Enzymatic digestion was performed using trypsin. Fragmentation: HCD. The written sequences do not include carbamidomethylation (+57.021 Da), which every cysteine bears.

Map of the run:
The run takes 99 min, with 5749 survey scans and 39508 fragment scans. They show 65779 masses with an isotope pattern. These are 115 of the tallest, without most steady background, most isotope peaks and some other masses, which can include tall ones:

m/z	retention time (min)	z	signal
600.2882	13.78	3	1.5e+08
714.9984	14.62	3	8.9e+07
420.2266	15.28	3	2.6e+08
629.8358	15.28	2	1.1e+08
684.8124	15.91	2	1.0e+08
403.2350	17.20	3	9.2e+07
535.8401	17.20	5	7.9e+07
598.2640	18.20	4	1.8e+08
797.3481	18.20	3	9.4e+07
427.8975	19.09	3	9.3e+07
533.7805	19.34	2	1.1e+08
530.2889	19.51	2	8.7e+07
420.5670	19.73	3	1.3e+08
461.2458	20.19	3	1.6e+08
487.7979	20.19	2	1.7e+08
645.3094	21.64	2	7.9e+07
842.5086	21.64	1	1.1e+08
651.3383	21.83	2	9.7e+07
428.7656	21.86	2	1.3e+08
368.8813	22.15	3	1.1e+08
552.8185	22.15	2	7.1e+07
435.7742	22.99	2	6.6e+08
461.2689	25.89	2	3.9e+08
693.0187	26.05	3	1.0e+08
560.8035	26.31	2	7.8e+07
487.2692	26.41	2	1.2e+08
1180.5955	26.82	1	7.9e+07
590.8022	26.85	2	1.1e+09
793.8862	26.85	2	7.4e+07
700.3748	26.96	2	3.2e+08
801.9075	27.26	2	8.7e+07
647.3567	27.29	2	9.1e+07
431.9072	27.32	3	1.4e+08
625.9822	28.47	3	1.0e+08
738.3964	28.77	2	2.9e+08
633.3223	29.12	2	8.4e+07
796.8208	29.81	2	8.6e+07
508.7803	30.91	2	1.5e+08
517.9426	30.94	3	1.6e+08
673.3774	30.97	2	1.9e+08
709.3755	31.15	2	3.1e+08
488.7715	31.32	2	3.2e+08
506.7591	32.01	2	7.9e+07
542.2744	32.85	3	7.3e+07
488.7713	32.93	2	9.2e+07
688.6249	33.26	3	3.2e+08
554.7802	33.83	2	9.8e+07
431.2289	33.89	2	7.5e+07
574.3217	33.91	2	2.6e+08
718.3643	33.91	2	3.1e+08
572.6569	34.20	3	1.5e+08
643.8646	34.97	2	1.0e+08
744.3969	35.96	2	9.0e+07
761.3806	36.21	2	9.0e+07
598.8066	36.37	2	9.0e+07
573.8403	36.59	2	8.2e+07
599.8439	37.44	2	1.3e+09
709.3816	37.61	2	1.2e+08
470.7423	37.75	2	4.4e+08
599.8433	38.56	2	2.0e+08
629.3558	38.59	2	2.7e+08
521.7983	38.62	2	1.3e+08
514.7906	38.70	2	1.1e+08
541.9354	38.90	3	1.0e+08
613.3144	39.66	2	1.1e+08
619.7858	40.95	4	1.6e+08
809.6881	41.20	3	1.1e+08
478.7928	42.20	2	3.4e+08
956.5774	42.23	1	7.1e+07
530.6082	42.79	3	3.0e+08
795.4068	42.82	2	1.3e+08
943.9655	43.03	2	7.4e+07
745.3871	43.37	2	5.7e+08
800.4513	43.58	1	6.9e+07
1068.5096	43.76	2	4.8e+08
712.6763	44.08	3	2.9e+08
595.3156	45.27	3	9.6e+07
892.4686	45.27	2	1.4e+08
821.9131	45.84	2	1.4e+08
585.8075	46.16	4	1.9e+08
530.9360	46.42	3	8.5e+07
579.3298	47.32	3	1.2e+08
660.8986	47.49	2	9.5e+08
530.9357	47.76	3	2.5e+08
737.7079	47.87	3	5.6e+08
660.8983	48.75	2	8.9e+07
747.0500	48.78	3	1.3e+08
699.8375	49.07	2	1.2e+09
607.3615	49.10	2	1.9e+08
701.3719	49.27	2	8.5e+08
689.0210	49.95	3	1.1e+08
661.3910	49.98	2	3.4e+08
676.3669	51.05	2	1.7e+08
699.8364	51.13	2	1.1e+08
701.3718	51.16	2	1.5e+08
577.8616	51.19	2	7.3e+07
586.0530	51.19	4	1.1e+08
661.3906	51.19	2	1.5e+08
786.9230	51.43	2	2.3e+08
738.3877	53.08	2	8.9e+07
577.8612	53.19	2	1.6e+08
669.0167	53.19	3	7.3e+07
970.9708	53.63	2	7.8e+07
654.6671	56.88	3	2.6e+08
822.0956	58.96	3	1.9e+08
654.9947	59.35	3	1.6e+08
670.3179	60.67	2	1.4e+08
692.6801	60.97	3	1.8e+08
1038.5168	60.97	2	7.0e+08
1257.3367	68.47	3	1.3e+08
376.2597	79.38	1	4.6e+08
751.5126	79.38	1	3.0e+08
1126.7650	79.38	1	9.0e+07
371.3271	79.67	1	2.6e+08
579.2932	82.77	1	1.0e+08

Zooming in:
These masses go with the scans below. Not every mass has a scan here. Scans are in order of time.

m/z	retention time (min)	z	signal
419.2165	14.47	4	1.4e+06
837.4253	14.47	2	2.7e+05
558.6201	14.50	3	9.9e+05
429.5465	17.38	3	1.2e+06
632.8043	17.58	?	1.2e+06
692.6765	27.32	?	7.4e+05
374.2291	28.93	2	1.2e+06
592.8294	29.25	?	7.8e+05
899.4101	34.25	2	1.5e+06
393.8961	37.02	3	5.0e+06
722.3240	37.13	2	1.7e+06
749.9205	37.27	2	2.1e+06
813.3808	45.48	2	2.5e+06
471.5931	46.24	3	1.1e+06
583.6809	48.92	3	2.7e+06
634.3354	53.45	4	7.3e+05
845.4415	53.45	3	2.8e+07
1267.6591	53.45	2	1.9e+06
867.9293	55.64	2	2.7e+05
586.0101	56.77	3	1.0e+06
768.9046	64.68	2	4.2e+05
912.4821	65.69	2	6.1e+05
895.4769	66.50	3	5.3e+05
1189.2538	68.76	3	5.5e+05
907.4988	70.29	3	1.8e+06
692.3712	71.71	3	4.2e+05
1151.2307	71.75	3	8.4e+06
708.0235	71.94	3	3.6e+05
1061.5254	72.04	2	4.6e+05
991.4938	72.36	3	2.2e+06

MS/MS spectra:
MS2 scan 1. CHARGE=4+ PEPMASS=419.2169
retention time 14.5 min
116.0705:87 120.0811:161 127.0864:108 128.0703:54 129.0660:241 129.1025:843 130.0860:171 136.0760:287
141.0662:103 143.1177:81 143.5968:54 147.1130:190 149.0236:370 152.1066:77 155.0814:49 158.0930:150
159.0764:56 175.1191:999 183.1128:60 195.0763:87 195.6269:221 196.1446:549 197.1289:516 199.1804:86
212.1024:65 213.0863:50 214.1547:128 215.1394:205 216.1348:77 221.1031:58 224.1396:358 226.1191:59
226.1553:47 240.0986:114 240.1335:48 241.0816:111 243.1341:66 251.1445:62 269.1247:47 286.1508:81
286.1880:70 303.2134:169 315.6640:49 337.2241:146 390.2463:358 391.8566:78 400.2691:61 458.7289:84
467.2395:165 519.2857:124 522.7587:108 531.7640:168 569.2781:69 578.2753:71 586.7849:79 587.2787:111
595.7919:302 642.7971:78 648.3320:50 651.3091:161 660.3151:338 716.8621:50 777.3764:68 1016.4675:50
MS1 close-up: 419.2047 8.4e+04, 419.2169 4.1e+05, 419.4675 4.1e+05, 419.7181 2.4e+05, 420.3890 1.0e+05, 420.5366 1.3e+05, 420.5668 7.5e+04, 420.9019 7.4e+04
Shortlist:
* QLLEQEREEESKR: 99%
Assignments:
y1: 175.1191
y2: 303.2134
y3: 390.2463
y3²⁺: 195.6269
y4: 519.2857
y5: 648.3320
y6: 777.3764
y7²⁺: 467.2395
y8²⁺: 531.7640
y9²⁺: 595.7919
y10²⁺: 660.3151
y11²⁺: 716.8621
b10²⁺: 642.7971
y1-NH3: 158.0930
y2-NH3: 286.1880
y2-NH3²⁺: 143.5968
y4-H2O²⁺: 251.1445
y5-H2O²⁺: 315.6640
y7-NH3²⁺: 458.7289
y8-H2O²⁺: 522.7587
y9-H2O²⁺: 586.7849
y9-NH3²⁺: 587.2787
y10-H2O²⁺: 651.3091
b2-H2O: 224.1396
b3-H2O: 337.2241
b9-H2O²⁺: 569.2781
a2: 214.1547
internal LE-CO: 215.1394
internal SK: 216.1348
internal LE: 243.1341
internal ER: 286.1508

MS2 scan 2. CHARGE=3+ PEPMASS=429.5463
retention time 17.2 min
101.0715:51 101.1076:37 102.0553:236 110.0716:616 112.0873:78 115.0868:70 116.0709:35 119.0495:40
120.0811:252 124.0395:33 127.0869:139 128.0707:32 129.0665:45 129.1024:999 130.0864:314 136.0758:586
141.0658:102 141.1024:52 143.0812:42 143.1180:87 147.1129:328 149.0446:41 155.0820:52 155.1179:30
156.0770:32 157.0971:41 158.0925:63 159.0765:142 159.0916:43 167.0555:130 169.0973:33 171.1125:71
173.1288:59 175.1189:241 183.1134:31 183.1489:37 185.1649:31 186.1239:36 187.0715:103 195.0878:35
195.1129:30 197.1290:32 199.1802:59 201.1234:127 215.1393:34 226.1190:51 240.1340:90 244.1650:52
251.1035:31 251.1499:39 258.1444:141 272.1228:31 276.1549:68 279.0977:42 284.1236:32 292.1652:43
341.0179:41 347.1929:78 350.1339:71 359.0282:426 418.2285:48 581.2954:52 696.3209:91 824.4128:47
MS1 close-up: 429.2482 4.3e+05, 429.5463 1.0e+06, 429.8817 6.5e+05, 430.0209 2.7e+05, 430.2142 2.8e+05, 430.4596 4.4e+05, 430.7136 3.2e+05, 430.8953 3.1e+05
Shortlist:
* LGEYKDYAAEK: 80%
* AVEYKDYAAEK: 20%
More than one sequence is compatible with the scan.
Assignments, taking the likeliest candidate:
y1: 147.1129
y2: 276.1549
y3: 347.1929
y4: 418.2285
y5: 581.2954
y6: 696.3209
y7: 824.4128
b2: 171.1125
y1-H2O: 129.1024
y1-NH3: 130.0864
y2-H2O: 258.1444
a2: 143.1180
internal AAE: 272.1228
internal GEY: 350.1339
K immonium: 101.1076
E immonium: 102.0553
Y immonium: 136.0758

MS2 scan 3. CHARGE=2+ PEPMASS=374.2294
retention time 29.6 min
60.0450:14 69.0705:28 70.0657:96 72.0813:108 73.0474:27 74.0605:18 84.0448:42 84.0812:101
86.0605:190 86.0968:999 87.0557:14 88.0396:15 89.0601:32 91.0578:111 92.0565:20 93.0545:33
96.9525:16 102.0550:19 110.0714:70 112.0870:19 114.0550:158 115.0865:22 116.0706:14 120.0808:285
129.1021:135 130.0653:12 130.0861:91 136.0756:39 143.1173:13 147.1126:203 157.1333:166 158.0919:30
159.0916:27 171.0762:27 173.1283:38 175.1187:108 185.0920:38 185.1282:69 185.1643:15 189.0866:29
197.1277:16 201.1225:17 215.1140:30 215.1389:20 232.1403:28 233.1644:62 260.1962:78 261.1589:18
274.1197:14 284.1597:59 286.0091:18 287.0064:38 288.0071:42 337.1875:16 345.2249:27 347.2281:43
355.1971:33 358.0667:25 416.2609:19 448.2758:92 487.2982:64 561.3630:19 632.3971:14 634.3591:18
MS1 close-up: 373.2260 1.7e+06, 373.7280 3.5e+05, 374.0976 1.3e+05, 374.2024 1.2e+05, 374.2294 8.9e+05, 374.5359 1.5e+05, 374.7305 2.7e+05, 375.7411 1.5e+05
Shortlist:
* LFAALGR: 85%
Assignments:
y1: 175.1187
y2: 232.1403
y3: 345.2249
y4: 416.2609
y5: 487.2982
b2: 261.1589
y1-NH3: 158.0919
y2-NH3: 215.1140
a2: 233.1644
L/I immonium: 86.0968
R-NH3 immonium: 112.0870
F immonium: 120.0808

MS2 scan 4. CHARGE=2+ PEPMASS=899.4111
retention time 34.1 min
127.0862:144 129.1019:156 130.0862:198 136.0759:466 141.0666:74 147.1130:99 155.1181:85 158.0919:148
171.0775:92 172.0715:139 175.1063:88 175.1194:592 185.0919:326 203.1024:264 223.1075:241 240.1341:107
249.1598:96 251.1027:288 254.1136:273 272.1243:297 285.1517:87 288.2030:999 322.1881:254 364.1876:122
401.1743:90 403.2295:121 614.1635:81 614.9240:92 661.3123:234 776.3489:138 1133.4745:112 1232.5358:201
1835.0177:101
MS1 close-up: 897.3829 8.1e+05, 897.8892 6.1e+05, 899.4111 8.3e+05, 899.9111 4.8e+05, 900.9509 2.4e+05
Shortlist:
* TTSYLVNQDDEEDLR: 99%
Assignments:
y1: 175.1194
y2: 288.2030
y3: 403.2295
y5: 661.3123
y6: 776.3489
y9: 1133.4745
y10: 1232.5358
b2: 203.1024
y1-NH3: 158.0919
b2-H2O: 185.0919
b3-H2O: 272.1243
a2: 175.1063
internal SY-CO: 223.1075
internal SY: 251.1027
internal SYL: 364.1876
Y immonium: 136.0759

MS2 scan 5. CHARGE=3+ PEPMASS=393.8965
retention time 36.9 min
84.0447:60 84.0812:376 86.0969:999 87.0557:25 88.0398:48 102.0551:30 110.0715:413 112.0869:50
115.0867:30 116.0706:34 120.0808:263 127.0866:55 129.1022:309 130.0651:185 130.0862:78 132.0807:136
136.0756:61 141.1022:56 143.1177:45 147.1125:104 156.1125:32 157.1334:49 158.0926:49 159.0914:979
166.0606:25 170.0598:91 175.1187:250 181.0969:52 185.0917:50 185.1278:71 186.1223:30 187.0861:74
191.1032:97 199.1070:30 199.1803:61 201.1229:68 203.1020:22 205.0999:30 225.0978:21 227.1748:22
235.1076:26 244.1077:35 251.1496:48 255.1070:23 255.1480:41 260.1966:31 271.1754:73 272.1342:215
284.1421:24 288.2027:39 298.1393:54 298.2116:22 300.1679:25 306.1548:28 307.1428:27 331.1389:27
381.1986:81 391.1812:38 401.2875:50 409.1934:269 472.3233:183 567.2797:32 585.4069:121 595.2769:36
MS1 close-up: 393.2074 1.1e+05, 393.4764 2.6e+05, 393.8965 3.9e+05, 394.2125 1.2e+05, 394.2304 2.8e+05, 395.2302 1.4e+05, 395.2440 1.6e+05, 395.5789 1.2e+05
Shortlist:
* RDHWLALIR: 99%
Assignments:
y1: 175.1187
y2: 288.2027
y3: 401.2875
y4: 472.3233
y5: 585.4069
b2: 272.1342
b3: 409.1934
b3²⁺: 205.0999
b4: 595.2769
b4²⁺: 298.1393
y1-NH3: 158.0926
y2-NH3: 271.1754
b2-NH3: 255.1070
b3-H2O: 391.1812
a3: 381.1986
a4: 567.2797
internal LA-CO: 157.1334
internal LA: 185.1278
internal LI-CO: 199.1803
internal LI: 227.1748
internal LAL: 298.2116
internal WL: 300.1679
L/I immonium: 86.0969
D immonium: 88.0398
H immonium: 110.0715
R-NH3 immonium: 112.0869
W immonium: 159.0914

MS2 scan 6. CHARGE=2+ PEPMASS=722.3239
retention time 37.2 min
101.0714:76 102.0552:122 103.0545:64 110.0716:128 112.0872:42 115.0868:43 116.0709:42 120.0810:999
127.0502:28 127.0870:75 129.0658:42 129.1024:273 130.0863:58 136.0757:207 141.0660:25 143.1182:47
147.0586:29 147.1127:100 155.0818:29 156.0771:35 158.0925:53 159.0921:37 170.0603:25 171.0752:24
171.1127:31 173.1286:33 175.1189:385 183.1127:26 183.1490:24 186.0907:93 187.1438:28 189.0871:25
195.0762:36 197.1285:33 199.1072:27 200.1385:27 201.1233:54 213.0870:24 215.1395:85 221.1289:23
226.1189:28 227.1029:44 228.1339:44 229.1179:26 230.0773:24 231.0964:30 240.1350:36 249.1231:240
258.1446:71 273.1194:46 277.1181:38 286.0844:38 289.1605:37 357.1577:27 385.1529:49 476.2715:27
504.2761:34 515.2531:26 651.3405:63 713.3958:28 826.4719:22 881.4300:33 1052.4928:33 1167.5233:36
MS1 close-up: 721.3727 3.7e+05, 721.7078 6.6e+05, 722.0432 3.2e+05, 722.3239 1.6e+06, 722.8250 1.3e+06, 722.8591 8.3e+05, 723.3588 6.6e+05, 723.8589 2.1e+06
Shortlist:
* FEDGNTEFTLDR: 99%
Assignments:
y1: 175.1189
y4: 504.2761
y5: 651.3405
y7: 881.4300
y9: 1052.4928
y10: 1167.5233
b2: 277.1181
y1-NH3: 158.0925
y2-NH3: 273.1194
a2: 249.1231
internal TL-CO: 187.1438
internal TL-H2O: 197.1285
internal LD-CO: 201.1233
internal TE-H2O: 213.0870
internal TL: 215.1395
internal LD: 229.1179
internal TE: 231.0964
E immonium: 102.0552
R-NH3 immonium: 112.0872
F immonium: 120.0810

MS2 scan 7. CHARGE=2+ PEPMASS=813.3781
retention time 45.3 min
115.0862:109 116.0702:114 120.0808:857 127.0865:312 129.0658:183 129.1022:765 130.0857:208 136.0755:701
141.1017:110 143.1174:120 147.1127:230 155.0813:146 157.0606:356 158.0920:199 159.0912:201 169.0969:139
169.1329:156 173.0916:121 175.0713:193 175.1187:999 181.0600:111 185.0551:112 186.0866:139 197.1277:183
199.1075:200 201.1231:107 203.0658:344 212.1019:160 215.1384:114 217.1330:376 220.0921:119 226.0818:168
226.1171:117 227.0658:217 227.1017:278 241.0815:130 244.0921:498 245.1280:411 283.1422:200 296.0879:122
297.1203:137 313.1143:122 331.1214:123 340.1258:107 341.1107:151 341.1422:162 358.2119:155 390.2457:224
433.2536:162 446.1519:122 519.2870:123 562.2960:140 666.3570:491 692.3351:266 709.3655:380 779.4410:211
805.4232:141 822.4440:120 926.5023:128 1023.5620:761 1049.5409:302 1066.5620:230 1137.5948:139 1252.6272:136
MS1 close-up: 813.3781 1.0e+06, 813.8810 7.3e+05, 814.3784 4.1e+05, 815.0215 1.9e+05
Shortlist:
* SDQDNPFIFESK(+43.01)R: 55%
Assignments:
y1: 175.1187
y3: 433.2536
y4: 562.2960
y5: 709.3655
y6: 822.4440
y8: 1066.5620
b2: 203.0658
b3: 331.1214
b4: 446.1519
y1-NH3: 158.0920
y5-NH3: 692.3351
y6-NH3: 805.4232
y8-NH3: 1049.5409
b2-H2O: 185.0551
b3-H2O: 313.1143
a2: 175.0713
internal PFI: 358.2119
F immonium: 120.0808

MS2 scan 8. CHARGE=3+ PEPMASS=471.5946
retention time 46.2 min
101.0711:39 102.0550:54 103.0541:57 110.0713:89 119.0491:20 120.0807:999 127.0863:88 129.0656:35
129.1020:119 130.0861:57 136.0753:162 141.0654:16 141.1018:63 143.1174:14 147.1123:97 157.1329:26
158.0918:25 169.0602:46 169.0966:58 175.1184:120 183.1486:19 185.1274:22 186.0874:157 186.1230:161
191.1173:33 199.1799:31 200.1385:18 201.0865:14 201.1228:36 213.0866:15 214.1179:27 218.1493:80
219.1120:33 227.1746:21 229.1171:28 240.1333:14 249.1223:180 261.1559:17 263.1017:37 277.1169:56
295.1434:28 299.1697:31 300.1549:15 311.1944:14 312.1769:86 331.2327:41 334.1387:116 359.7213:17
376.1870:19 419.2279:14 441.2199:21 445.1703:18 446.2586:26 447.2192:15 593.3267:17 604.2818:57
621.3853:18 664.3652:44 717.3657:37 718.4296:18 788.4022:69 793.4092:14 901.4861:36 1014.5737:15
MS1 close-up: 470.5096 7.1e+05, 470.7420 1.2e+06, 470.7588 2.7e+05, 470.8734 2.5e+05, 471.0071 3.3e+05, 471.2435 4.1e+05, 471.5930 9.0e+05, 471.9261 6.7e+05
Shortlist:
* NVGQLLAIYEHR: 99%
Assignments:
y1: 175.1184
y2: 312.1769
y3: 441.2199
y4: 604.2818
y5: 717.3657
y6: 788.4022
y7: 901.4861
y8: 1014.5737
b2: 214.1179
y1-NH3: 158.0918
a2: 186.1230
internal GQL: 299.1697
Q immonium: 101.0711
E immonium: 102.0550
H immonium: 110.0713
Y immonium: 136.0753

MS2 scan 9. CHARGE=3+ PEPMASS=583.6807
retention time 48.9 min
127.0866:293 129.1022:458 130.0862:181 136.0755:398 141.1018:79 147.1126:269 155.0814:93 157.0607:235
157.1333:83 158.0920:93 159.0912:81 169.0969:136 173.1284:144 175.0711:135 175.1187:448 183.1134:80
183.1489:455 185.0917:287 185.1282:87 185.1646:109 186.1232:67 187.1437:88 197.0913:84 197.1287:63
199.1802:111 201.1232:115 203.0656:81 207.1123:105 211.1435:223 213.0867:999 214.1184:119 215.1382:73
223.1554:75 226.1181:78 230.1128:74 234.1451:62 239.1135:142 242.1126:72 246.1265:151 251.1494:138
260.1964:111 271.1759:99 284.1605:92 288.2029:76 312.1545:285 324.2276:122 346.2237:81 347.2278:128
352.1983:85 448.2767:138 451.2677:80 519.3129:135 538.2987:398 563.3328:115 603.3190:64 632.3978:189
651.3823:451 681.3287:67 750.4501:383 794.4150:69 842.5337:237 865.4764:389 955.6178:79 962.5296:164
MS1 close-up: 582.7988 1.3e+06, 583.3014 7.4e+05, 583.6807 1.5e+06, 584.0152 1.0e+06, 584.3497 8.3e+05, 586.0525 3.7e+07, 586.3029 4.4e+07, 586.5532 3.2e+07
Shortlist:
* VNTQTHLLPILATSLK: 99%
Assignments:
y1: 147.1126
y2: 260.1964
y3: 347.2278
y4: 448.2767
y5: 519.3129
y6: 632.3978
y8: 842.5337
y9: 955.6178
b2: 214.1184
b6: 681.3287
b7: 794.4150
b12²⁺: 651.3823
y1-H2O: 129.1022
y1-NH3: 130.0862
b2-NH3: 197.0913
a2: 186.1232
internal LLP: 324.2276
internal THL: 352.1983

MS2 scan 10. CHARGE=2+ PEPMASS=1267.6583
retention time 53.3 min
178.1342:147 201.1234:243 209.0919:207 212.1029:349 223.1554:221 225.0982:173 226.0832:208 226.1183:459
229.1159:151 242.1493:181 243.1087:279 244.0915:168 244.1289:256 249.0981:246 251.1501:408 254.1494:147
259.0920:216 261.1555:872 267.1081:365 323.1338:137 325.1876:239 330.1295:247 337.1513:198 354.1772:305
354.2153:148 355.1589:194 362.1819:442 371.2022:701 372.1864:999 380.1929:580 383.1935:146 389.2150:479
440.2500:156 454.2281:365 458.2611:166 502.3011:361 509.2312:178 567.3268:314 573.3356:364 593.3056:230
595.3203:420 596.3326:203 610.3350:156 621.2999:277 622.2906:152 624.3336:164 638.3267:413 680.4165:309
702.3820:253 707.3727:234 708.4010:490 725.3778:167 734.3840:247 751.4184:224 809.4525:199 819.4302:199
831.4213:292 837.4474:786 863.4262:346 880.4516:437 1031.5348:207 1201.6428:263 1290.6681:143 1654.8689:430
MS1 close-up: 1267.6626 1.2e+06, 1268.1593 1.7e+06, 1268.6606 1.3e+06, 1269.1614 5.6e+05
Shortlist: no reliable match

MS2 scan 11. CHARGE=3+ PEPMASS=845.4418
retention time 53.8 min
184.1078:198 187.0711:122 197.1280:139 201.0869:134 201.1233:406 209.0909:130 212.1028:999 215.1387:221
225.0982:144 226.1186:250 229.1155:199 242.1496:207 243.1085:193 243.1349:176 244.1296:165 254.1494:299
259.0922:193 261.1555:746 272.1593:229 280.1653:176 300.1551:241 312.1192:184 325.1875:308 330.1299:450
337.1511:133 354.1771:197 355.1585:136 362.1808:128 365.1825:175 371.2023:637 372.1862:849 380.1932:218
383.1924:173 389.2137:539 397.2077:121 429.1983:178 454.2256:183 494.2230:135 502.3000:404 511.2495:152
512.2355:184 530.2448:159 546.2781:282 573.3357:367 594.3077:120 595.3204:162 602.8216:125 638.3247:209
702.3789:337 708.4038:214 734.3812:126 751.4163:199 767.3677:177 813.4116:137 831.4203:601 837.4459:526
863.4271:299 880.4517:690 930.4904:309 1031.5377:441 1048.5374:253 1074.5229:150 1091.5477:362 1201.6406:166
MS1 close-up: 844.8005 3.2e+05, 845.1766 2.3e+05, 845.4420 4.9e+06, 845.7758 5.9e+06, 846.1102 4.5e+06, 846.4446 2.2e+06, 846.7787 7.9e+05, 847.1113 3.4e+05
Shortlist:
* ISK(+43.01)EHLEPNLEGLTVEEAIQNK: 85%
Assignments:
y2: 261.1555
y3: 389.2137
y4: 502.3000
y5: 573.3357
y6: 702.3789
y7: 831.4203
y8: 930.4904
y9: 1031.5377
y11: 1201.6406
b2: 201.1233
b5: 638.3247
b6: 751.4163
b7: 880.4517
b9: 1091.5477
b9²⁺: 546.2781
b10²⁺: 602.8216
y2-NH3: 244.1296
y3-H2O: 371.2023
y3-NH3: 372.1862
y7-H2O: 813.4116
b6-NH3: 734.3812
b7-NH3: 863.4271
b9-NH3: 1074.5229
b10-NH3²⁺: 594.3077
internal PN-CO: 184.1078
internal EG: 187.0711
internal LT-H2O: 197.1280
internal EA: 201.0869
internal PN: 212.1028
internal LT: 215.1387
internal IQ: 242.1496
internal QN: 243.1085
internal LE: 243.1349
internal GLT-H2O: 254.1494
internal EE: 259.0922
internal GLT: 272.1593
internal LEG: 300.1551
internal EEA-H2O: 312.1192
internal PNL: 325.1875
internal EEA: 330.1299
internal EHL-H2O: 362.1808
internal EHL: 380.1932
internal VEEA: 429.1983
internal PNLEG: 511.2495

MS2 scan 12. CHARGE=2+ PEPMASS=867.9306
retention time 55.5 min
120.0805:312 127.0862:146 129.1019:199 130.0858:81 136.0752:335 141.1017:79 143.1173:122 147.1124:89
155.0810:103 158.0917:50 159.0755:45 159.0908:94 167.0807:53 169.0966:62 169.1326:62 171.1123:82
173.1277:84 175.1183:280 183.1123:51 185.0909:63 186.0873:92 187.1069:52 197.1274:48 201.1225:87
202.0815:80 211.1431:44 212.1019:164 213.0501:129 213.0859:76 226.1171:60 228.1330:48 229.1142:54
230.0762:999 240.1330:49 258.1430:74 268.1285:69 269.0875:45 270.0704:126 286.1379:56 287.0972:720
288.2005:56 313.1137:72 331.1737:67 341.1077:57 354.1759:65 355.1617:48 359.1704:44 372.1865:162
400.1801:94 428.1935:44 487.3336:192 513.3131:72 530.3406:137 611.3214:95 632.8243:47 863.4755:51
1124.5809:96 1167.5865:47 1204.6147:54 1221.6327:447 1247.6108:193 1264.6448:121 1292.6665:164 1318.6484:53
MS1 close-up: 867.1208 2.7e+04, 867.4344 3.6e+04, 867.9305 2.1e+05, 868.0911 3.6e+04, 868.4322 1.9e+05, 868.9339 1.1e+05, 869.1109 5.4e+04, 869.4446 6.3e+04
Shortlist:
* NDGIAPGGFNFDAK(+43.01)LR: 50%
Assignments:
y1: 175.1183
y2: 288.2005
y4: 530.3406
y10: 1167.5865
y11: 1264.6448
y11²⁺: 632.8243
b2: 230.0762
b3: 287.0972
b4: 400.1801
y1-NH3: 158.0917
y4-NH3: 513.3131
y11-NH3: 1247.6108
y12-NH3: 1318.6484
b2-NH3: 213.0501
b3-H2O: 269.0875
b3-NH3: 270.0704
a2: 202.0815
a4: 372.1865
internal PG-CO: 127.0862
internal AP-CO: 141.1017
internal GI-CO: 143.1173
internal PG: 155.0810
internal AP: 169.0966
internal GI: 171.1123
internal PGG: 212.1019
internal APG: 226.1171
internal DGI: 286.1379
internal PGGF: 359.1704
F immonium: 120.0805

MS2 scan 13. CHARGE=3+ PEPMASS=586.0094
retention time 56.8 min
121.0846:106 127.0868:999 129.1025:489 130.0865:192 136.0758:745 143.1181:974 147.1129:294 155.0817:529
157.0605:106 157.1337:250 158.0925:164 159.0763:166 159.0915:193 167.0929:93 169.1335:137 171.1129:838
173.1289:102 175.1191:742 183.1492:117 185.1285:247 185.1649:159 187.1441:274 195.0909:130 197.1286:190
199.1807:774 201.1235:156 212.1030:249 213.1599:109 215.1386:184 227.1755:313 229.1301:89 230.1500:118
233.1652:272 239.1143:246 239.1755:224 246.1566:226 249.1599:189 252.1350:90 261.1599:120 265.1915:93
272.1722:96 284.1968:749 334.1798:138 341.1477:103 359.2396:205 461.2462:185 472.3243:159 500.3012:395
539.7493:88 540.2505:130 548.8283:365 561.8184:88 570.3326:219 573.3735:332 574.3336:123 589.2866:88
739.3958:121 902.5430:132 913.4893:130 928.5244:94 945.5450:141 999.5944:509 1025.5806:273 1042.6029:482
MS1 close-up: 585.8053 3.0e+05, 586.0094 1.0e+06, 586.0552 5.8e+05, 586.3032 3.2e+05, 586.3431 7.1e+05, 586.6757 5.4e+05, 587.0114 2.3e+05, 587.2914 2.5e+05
Shortlist:
* GILLYGPPGSGK(+43.01)TLIAR: 30%
Assignments:
y1: 175.1191
y2: 246.1566
y3: 359.2396
y4: 472.3243
y5: 573.3735
y9: 945.5450
y10: 1042.6029
y11²⁺: 570.3326
b2: 171.1129
b3: 284.1968
y1-NH3: 158.0925
y2-NH3: 229.1301
y9-NH3: 928.5244
y10-NH3: 1025.5806
y11-NH3²⁺: 561.8184
a2: 143.1181
internal GPP: 252.1350
Y immonium: 136.0758

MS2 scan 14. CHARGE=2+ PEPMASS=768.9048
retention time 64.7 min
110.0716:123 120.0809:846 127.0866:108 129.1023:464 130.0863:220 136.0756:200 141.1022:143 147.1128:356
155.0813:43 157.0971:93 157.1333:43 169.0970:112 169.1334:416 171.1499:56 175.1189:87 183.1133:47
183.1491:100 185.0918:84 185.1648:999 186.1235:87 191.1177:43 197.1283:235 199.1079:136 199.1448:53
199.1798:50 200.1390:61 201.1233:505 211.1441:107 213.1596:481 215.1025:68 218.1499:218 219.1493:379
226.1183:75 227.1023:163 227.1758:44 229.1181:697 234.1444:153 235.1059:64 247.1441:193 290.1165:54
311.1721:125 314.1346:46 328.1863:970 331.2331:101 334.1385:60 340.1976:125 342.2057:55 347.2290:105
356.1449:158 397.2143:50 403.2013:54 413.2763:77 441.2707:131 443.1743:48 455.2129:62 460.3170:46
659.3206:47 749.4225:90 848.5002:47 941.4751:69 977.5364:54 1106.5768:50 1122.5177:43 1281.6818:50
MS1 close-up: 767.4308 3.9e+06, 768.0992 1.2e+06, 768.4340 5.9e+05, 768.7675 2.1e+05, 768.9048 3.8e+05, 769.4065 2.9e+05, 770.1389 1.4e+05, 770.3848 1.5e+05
Shortlist:
* VFSPEEVSAMILSK: 99%
Assignments:
y1: 147.1128
y2: 234.1444
y3: 347.2290
y4: 460.3170
y7: 749.4225
y9: 977.5364
y10: 1106.5768
b2: 247.1441
y1-H2O: 129.1023
y1-NH3: 130.0863
a2: 219.1493
internal SAM: 290.1165
internal SPE: 314.1346
internal PEE: 356.1449
internal SAMI: 403.2013
internal SPEE: 443.1743
internal PEEV: 455.2129
F immonium: 120.0809

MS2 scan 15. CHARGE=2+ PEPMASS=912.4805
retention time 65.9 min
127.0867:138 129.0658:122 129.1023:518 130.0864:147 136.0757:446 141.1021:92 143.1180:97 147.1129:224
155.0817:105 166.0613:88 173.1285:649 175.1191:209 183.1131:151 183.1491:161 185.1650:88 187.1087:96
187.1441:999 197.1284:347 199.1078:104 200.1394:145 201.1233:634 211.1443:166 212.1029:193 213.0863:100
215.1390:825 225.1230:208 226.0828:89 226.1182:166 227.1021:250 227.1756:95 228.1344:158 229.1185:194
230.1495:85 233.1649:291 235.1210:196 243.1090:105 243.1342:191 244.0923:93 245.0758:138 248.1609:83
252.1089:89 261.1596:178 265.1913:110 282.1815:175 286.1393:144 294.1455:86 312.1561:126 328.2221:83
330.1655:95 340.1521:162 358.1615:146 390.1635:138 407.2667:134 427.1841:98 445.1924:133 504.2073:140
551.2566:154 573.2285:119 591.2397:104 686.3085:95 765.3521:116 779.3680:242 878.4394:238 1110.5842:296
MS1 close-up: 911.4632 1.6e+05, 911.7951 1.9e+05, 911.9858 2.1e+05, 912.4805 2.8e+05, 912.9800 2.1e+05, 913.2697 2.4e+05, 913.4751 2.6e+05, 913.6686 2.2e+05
Shortlist:
* SLEDLGVPEYNSIFLK: 90%
Assignments:
y1: 147.1129
y3: 407.2667
y9: 1110.5842
b2: 201.1233
b3: 330.1655
b4: 445.1924
y1-H2O: 129.1023
y1-NH3: 130.0864
b2-H2O: 183.1131
b3-H2O: 312.1561
b4-H2O: 427.1841
a2: 173.1285
internal DLG: 286.1393
internal LED-H2O: 340.1521
internal LED: 358.1615
internal PEY: 390.1635
internal PEYN: 504.2073
internal PEYNS: 591.2397
Y immonium: 136.0757

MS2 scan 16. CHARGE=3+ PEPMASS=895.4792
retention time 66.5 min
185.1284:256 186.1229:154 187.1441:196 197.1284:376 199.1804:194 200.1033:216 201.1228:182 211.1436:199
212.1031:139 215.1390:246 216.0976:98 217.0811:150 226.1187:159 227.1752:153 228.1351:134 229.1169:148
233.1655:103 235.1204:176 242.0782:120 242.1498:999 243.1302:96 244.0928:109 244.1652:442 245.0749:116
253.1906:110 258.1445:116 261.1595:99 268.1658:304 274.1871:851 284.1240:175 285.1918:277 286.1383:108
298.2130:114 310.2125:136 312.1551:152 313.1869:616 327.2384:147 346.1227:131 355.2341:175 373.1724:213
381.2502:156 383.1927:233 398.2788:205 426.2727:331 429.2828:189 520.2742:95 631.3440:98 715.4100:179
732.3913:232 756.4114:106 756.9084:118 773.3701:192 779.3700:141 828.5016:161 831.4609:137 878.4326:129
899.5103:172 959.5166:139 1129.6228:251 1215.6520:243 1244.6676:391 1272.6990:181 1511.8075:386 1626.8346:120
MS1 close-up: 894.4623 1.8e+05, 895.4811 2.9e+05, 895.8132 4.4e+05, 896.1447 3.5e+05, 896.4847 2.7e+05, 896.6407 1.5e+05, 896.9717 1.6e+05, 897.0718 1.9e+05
Shortlist:
* GALIAIFDSGIDPAVDGLQVTSDGKPK: 99%
Assignments:
y2: 244.1652
y4: 429.2828
y6: 631.3440
y7: 732.3913
y8: 831.4609
y9: 959.5166
y11: 1129.6228
y15: 1511.8075
y15²⁺: 756.4114
y16: 1626.8346
b3: 242.1498
b4: 355.2341
b5: 426.2727
a4: 327.2384
a5: 398.2788
internal SGI: 258.1445
internal PAV: 268.1658
internal DPA: 284.1240
internal GID: 286.1383
internal ALI: 298.2130
internal DSGI: 373.1724
internal GIDP: 383.1927
y15²⁺ isotope: 756.9084

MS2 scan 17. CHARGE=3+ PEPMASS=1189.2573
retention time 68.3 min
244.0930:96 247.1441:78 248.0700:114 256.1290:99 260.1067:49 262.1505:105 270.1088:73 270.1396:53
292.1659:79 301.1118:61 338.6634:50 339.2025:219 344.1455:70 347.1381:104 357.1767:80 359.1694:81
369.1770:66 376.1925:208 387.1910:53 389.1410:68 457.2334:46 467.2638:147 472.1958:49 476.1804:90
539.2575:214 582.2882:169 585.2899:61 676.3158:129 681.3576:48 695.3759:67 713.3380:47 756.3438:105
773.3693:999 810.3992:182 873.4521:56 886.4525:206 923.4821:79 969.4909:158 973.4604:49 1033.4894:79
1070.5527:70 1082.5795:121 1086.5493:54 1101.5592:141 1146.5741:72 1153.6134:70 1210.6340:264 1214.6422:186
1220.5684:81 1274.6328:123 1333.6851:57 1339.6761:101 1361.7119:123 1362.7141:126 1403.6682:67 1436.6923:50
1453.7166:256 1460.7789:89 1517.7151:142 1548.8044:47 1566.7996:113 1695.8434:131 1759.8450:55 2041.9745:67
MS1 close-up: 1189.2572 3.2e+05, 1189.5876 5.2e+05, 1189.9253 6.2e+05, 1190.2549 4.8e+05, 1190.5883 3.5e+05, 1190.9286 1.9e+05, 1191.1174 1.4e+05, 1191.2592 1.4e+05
Shortlist:
* KYPQLQDLDLFVSCVEINEGALM(+15.99)LPHYNSR: 99%
Assignments:
y2: 262.1505
y3: 376.1925
y4: 539.2575
y5: 676.3158
y5²⁺: 338.6634
y6: 773.3693
y6²⁺: 387.1910
y7: 886.4525
y8: 1033.4894
y9: 1146.5741
y11: 1274.6328
y12: 1403.6682
y13: 1517.7151
y15: 1759.8450
b2: 292.1659
b7: 873.4521
b9: 1101.5592
b10: 1214.6422
b11: 1361.7119
b11²⁺: 681.3576
b12: 1460.7789
y3-NH3: 359.1694
y6-NH3: 756.3438
y8-CH4SO: 969.4909
y9-CH4SO: 1082.5795
y10-CH4SO: 1153.6134
y11-CH4SO: 1210.6340
y12-CH4SO: 1339.6761
y13-CH4SO: 1453.7166
y14-CH4SO: 1566.7996
y15-CH4SO: 1695.8434
y18-CH4SO: 2041.9745
internal QD: 244.0930
internal FV: 247.1441
internal SC: 248.0700
internal CV: 260.1067
internal NEG: 301.1118
internal PQL: 339.2025
internal DLD: 344.1455
internal VSC: 347.1381
internal LQD: 357.1767
internal PQLQ: 467.2638
internal SCVE: 476.1804
internal PQLQD: 582.2882
internal PQLQDL: 695.3759
b11 isotope: 1362.7141

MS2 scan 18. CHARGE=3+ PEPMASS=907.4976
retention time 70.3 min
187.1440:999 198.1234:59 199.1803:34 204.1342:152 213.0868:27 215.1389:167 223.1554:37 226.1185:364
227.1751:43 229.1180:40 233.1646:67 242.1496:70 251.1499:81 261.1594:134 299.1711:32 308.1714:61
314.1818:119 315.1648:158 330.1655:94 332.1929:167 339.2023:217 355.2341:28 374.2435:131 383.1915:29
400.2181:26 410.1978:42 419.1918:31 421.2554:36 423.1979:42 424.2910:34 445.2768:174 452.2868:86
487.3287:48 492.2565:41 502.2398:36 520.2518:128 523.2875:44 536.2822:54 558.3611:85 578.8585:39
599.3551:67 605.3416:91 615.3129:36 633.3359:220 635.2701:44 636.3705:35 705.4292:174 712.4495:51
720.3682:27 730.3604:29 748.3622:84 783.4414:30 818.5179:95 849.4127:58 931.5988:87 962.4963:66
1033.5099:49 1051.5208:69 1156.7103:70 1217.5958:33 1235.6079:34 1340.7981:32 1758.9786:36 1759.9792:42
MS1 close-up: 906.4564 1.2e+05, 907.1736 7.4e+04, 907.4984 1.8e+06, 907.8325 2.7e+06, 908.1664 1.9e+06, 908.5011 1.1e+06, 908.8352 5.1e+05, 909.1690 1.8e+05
Shortlist:
* TIDPN(+0.98)GLHLPSFSPSPQLIFIIQGK: 90%
Assignments:
y2: 204.1342
y3: 332.1929
y4: 445.2768
y5: 558.3611
y6: 705.4292
y7: 818.5179
y8: 931.5988
y10: 1156.7103
y10²⁺: 578.8585
y12: 1340.7981
y16: 1758.9786
b2: 215.1389
b3: 330.1655
b8: 849.4127
b9: 962.4963
y3-H2O: 314.1818
y3-NH3: 315.1648
b14-H2O²⁺: 730.3604
a2: 187.1440
internal PQ-CO: 198.1234
internal LI-CO: 199.1803
internal DP: 213.0868
internal LH-CO: 223.1554
internal PQ: 226.1185
internal LI: 227.1751
internal ID: 229.1180
internal IF-CO: 233.1646
internal QL: 242.1496
internal LH: 251.1499
internal IF: 261.1594
internal IQG: 299.1711
internal GLH: 308.1714
internal PQL: 339.2023
internal QLI: 355.2341
internal LIF: 374.2435
internal PN(+0.98)GL: 383.1915
internal PSFS: 419.1918
internal GLHL: 421.2554
internal N(+0.98)GLH: 423.1979
internal PQLI: 452.2868
internal LIFI: 487.3287
internal PN(+0.98)GLH: 520.2518
internal PSPQL: 523.2875
internal PQLIF: 599.3551
internal PN(+0.98)GLHL: 633.3359
internal PSPQLI: 636.3705
y16 isotope: 1759.9792

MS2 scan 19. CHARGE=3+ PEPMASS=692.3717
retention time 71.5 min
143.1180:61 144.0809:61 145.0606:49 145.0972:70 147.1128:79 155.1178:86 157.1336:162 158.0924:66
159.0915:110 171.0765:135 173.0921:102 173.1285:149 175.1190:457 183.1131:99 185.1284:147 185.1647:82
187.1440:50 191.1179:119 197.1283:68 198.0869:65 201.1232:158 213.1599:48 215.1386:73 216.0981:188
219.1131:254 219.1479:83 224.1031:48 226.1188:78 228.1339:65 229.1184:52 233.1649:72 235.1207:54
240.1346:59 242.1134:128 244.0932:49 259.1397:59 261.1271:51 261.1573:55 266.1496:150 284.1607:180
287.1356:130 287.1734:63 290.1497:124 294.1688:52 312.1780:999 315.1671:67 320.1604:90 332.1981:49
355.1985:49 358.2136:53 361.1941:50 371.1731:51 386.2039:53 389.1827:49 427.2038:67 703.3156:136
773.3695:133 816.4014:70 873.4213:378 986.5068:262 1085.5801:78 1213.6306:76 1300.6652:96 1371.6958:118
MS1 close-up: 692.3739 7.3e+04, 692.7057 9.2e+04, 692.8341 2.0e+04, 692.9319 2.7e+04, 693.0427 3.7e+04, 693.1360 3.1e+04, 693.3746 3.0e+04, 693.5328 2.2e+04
Shortlist:
* LSTAFAIASGAVLGLFEDHR: 99%
Assignments:
y1: 175.1190
y2: 312.1780
y3: 427.2038
y5: 703.3156
y6: 816.4014
y7: 873.4213
y8: 986.5068
y9: 1085.5801
y11: 1213.6306
y12: 1300.6652
y13: 1371.6958
b2: 201.1232
y1-NH3: 158.0924
y2-H2O: 294.1688
b2-H2O: 183.1131
b3-H2O: 284.1607
b4-H2O: 355.1985
a2: 173.1285
internal SG: 145.0606
internal TA-CO: 145.0972
internal AI-CO: 157.1336
internal TA: 173.0921
internal AI: 185.1284
internal VL-CO: 185.1647
internal AF-CO: 191.1179
internal ASG-H2O: 198.0869
internal VL: 213.1599
internal ASG: 216.0981
internal AF: 219.1131
internal GAV: 228.1339
internal LF-CO: 233.1649
internal LF: 261.1573
internal ASGA: 287.1356
internal AFA: 290.1497
internal SGAV: 315.1671
internal TAF: 320.1604
internal FAI: 332.1981

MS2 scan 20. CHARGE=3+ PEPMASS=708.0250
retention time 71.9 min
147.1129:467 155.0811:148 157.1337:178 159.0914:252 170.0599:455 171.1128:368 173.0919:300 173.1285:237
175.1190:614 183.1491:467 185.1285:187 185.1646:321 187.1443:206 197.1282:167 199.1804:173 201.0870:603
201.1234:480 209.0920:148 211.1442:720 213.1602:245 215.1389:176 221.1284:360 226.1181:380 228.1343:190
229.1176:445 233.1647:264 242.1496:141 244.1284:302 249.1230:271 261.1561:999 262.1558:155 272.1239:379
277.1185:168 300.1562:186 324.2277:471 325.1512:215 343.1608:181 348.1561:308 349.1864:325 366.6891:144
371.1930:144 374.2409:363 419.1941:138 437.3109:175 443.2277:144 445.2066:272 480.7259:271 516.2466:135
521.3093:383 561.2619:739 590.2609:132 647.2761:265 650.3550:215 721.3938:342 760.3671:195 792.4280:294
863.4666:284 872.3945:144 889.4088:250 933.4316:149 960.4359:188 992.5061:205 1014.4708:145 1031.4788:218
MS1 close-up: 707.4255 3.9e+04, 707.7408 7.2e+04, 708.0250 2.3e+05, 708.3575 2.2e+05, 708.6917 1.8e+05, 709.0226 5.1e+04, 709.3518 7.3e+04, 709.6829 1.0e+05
Shortlist:
* LSNQM(+15.99)GLEAAVEAAAEFLNK: 90%
Assignments:
y1: 147.1129
y2: 261.1561
y3: 374.2409
y4: 521.3093
y5: 650.3550
y6: 721.3938
y7: 792.4280
y8: 863.4666
y9: 992.5061
b2: 201.1234
b4: 443.2277
b5: 590.2609
b6: 647.2761
b7: 760.3671
b8: 889.4088
b10: 1031.4788
y2-NH3: 244.1284
a2: 173.1285
internal AAV: 242.1496
internal EAA: 272.1239
internal GLE: 300.1562
internal EAAA: 343.1608
internal AEF: 348.1561
internal GLEA: 371.1930
internal AAEF: 419.1941

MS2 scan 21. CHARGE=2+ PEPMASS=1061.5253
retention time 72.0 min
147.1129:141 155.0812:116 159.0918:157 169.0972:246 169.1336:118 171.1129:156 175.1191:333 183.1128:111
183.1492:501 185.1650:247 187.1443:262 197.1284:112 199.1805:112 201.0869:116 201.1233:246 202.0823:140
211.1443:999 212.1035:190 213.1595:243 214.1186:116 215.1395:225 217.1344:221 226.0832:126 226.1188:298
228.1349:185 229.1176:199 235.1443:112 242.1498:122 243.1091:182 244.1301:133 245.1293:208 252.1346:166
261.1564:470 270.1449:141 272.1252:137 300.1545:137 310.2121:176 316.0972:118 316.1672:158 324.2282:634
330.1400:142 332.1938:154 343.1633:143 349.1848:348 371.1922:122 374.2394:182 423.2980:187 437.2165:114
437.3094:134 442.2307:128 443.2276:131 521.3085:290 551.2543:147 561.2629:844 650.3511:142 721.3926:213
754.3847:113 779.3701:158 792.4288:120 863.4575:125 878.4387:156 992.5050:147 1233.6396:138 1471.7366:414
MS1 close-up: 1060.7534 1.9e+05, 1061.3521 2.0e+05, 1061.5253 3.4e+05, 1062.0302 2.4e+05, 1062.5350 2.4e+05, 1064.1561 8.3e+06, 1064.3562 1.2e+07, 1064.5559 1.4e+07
Same neutral mass as scan 20, in a different charge state and at about the same time. The peaks in common include that scan's y2, y3, y4, y5, y6, y7, y8 and y9.
Shortlist:
* LSNQM(+15.99)GLEAAVEAAAEFLNK: 99%
Assignments:
y1: 147.1129
y2: 261.1564
y3: 374.2394
y4: 521.3085
y5: 650.3511
y6: 721.3926
y7: 792.4288
y8: 863.4575
y9: 992.5050
y12: 1233.6396
b2: 201.1233
b4: 443.2276
y2-NH3: 244.1301
b2-H2O: 183.1128

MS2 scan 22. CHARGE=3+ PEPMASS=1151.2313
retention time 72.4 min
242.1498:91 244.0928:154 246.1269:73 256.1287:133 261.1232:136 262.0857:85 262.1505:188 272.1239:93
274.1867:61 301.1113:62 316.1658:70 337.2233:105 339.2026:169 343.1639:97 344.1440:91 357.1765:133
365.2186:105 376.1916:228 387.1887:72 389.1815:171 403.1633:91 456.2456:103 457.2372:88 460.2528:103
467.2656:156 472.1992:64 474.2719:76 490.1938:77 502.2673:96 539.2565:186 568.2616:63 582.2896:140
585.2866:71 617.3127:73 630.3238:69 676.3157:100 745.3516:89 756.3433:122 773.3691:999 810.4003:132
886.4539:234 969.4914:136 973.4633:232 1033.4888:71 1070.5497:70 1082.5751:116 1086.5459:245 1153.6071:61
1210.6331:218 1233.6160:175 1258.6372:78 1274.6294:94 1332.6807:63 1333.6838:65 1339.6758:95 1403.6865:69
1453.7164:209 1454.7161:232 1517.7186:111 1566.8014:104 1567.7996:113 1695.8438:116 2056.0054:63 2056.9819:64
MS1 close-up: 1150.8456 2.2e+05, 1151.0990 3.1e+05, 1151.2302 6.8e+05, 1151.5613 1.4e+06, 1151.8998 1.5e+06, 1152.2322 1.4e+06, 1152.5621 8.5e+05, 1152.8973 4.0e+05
Shortlist: no peptide assigned

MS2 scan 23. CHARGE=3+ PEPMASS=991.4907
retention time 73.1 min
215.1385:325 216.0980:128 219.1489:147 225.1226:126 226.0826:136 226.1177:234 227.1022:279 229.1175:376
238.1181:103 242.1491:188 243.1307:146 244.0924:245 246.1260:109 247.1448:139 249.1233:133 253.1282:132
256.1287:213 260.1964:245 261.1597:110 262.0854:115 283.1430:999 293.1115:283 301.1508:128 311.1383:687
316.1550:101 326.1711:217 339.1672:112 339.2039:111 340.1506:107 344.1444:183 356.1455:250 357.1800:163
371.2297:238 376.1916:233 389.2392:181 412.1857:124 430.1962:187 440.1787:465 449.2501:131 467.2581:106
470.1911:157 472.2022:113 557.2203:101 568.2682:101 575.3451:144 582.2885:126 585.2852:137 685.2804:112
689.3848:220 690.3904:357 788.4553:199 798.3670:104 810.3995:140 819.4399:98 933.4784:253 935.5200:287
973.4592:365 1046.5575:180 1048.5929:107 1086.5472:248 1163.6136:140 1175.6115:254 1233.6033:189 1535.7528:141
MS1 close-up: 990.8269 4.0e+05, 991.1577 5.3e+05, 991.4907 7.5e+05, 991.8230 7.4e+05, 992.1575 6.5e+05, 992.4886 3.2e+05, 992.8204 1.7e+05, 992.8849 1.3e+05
Shortlist: unidentified

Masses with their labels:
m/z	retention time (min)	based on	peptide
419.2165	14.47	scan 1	QLLEQEREEESKR
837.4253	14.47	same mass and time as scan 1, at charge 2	QLLEQEREEESKR
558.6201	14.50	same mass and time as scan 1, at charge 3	QLLEQEREEESKR
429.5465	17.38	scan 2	LGEYKDYAAEK (uncertain)
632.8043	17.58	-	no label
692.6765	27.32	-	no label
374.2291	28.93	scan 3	LFAALGR
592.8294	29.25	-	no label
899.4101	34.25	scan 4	TTSYLVNQDDEEDLR
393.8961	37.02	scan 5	RDHWLALIR
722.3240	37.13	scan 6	FEDGNTEFTLDR
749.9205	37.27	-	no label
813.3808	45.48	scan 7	SDQDNPFIFESK(+43.01)R (uncertain)
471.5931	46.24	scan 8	NVGQLLAIYEHR
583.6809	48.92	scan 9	VNTQTHLLPILATSLK
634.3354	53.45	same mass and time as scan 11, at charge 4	ISK(+43.01)EHLEPNLEGLTVEEAIQNK
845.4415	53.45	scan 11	ISK(+43.01)EHLEPNLEGLTVEEAIQNK
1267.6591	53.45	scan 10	no label
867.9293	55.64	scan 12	NDGIAPGGFNFDAK(+43.01)LR (uncertain)
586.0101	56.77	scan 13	GILLYGPPGSGK(+43.01)TLIAR (only a guess)
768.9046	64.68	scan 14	VFSPEEVSAMILSK
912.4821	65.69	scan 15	SLEDLGVPEYNSIFLK
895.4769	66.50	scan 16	GALIAIFDSGIDPAVDGLQVTSDGKPK
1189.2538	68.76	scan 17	KYPQLQDLDLFVSCVEINEGALM(+15.99)LPHYNSR
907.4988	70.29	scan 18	TIDPN(+0.98)GLHLPSFSPSPQLIFIIQGK
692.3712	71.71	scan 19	LSTAFAIASGAVLGLFEDHR
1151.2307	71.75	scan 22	no label
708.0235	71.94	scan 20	LSNQM(+15.99)GLEAAVEAAAEFLNK
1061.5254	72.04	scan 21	LSNQM(+15.99)GLEAAVEAAAEFLNK
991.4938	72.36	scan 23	no label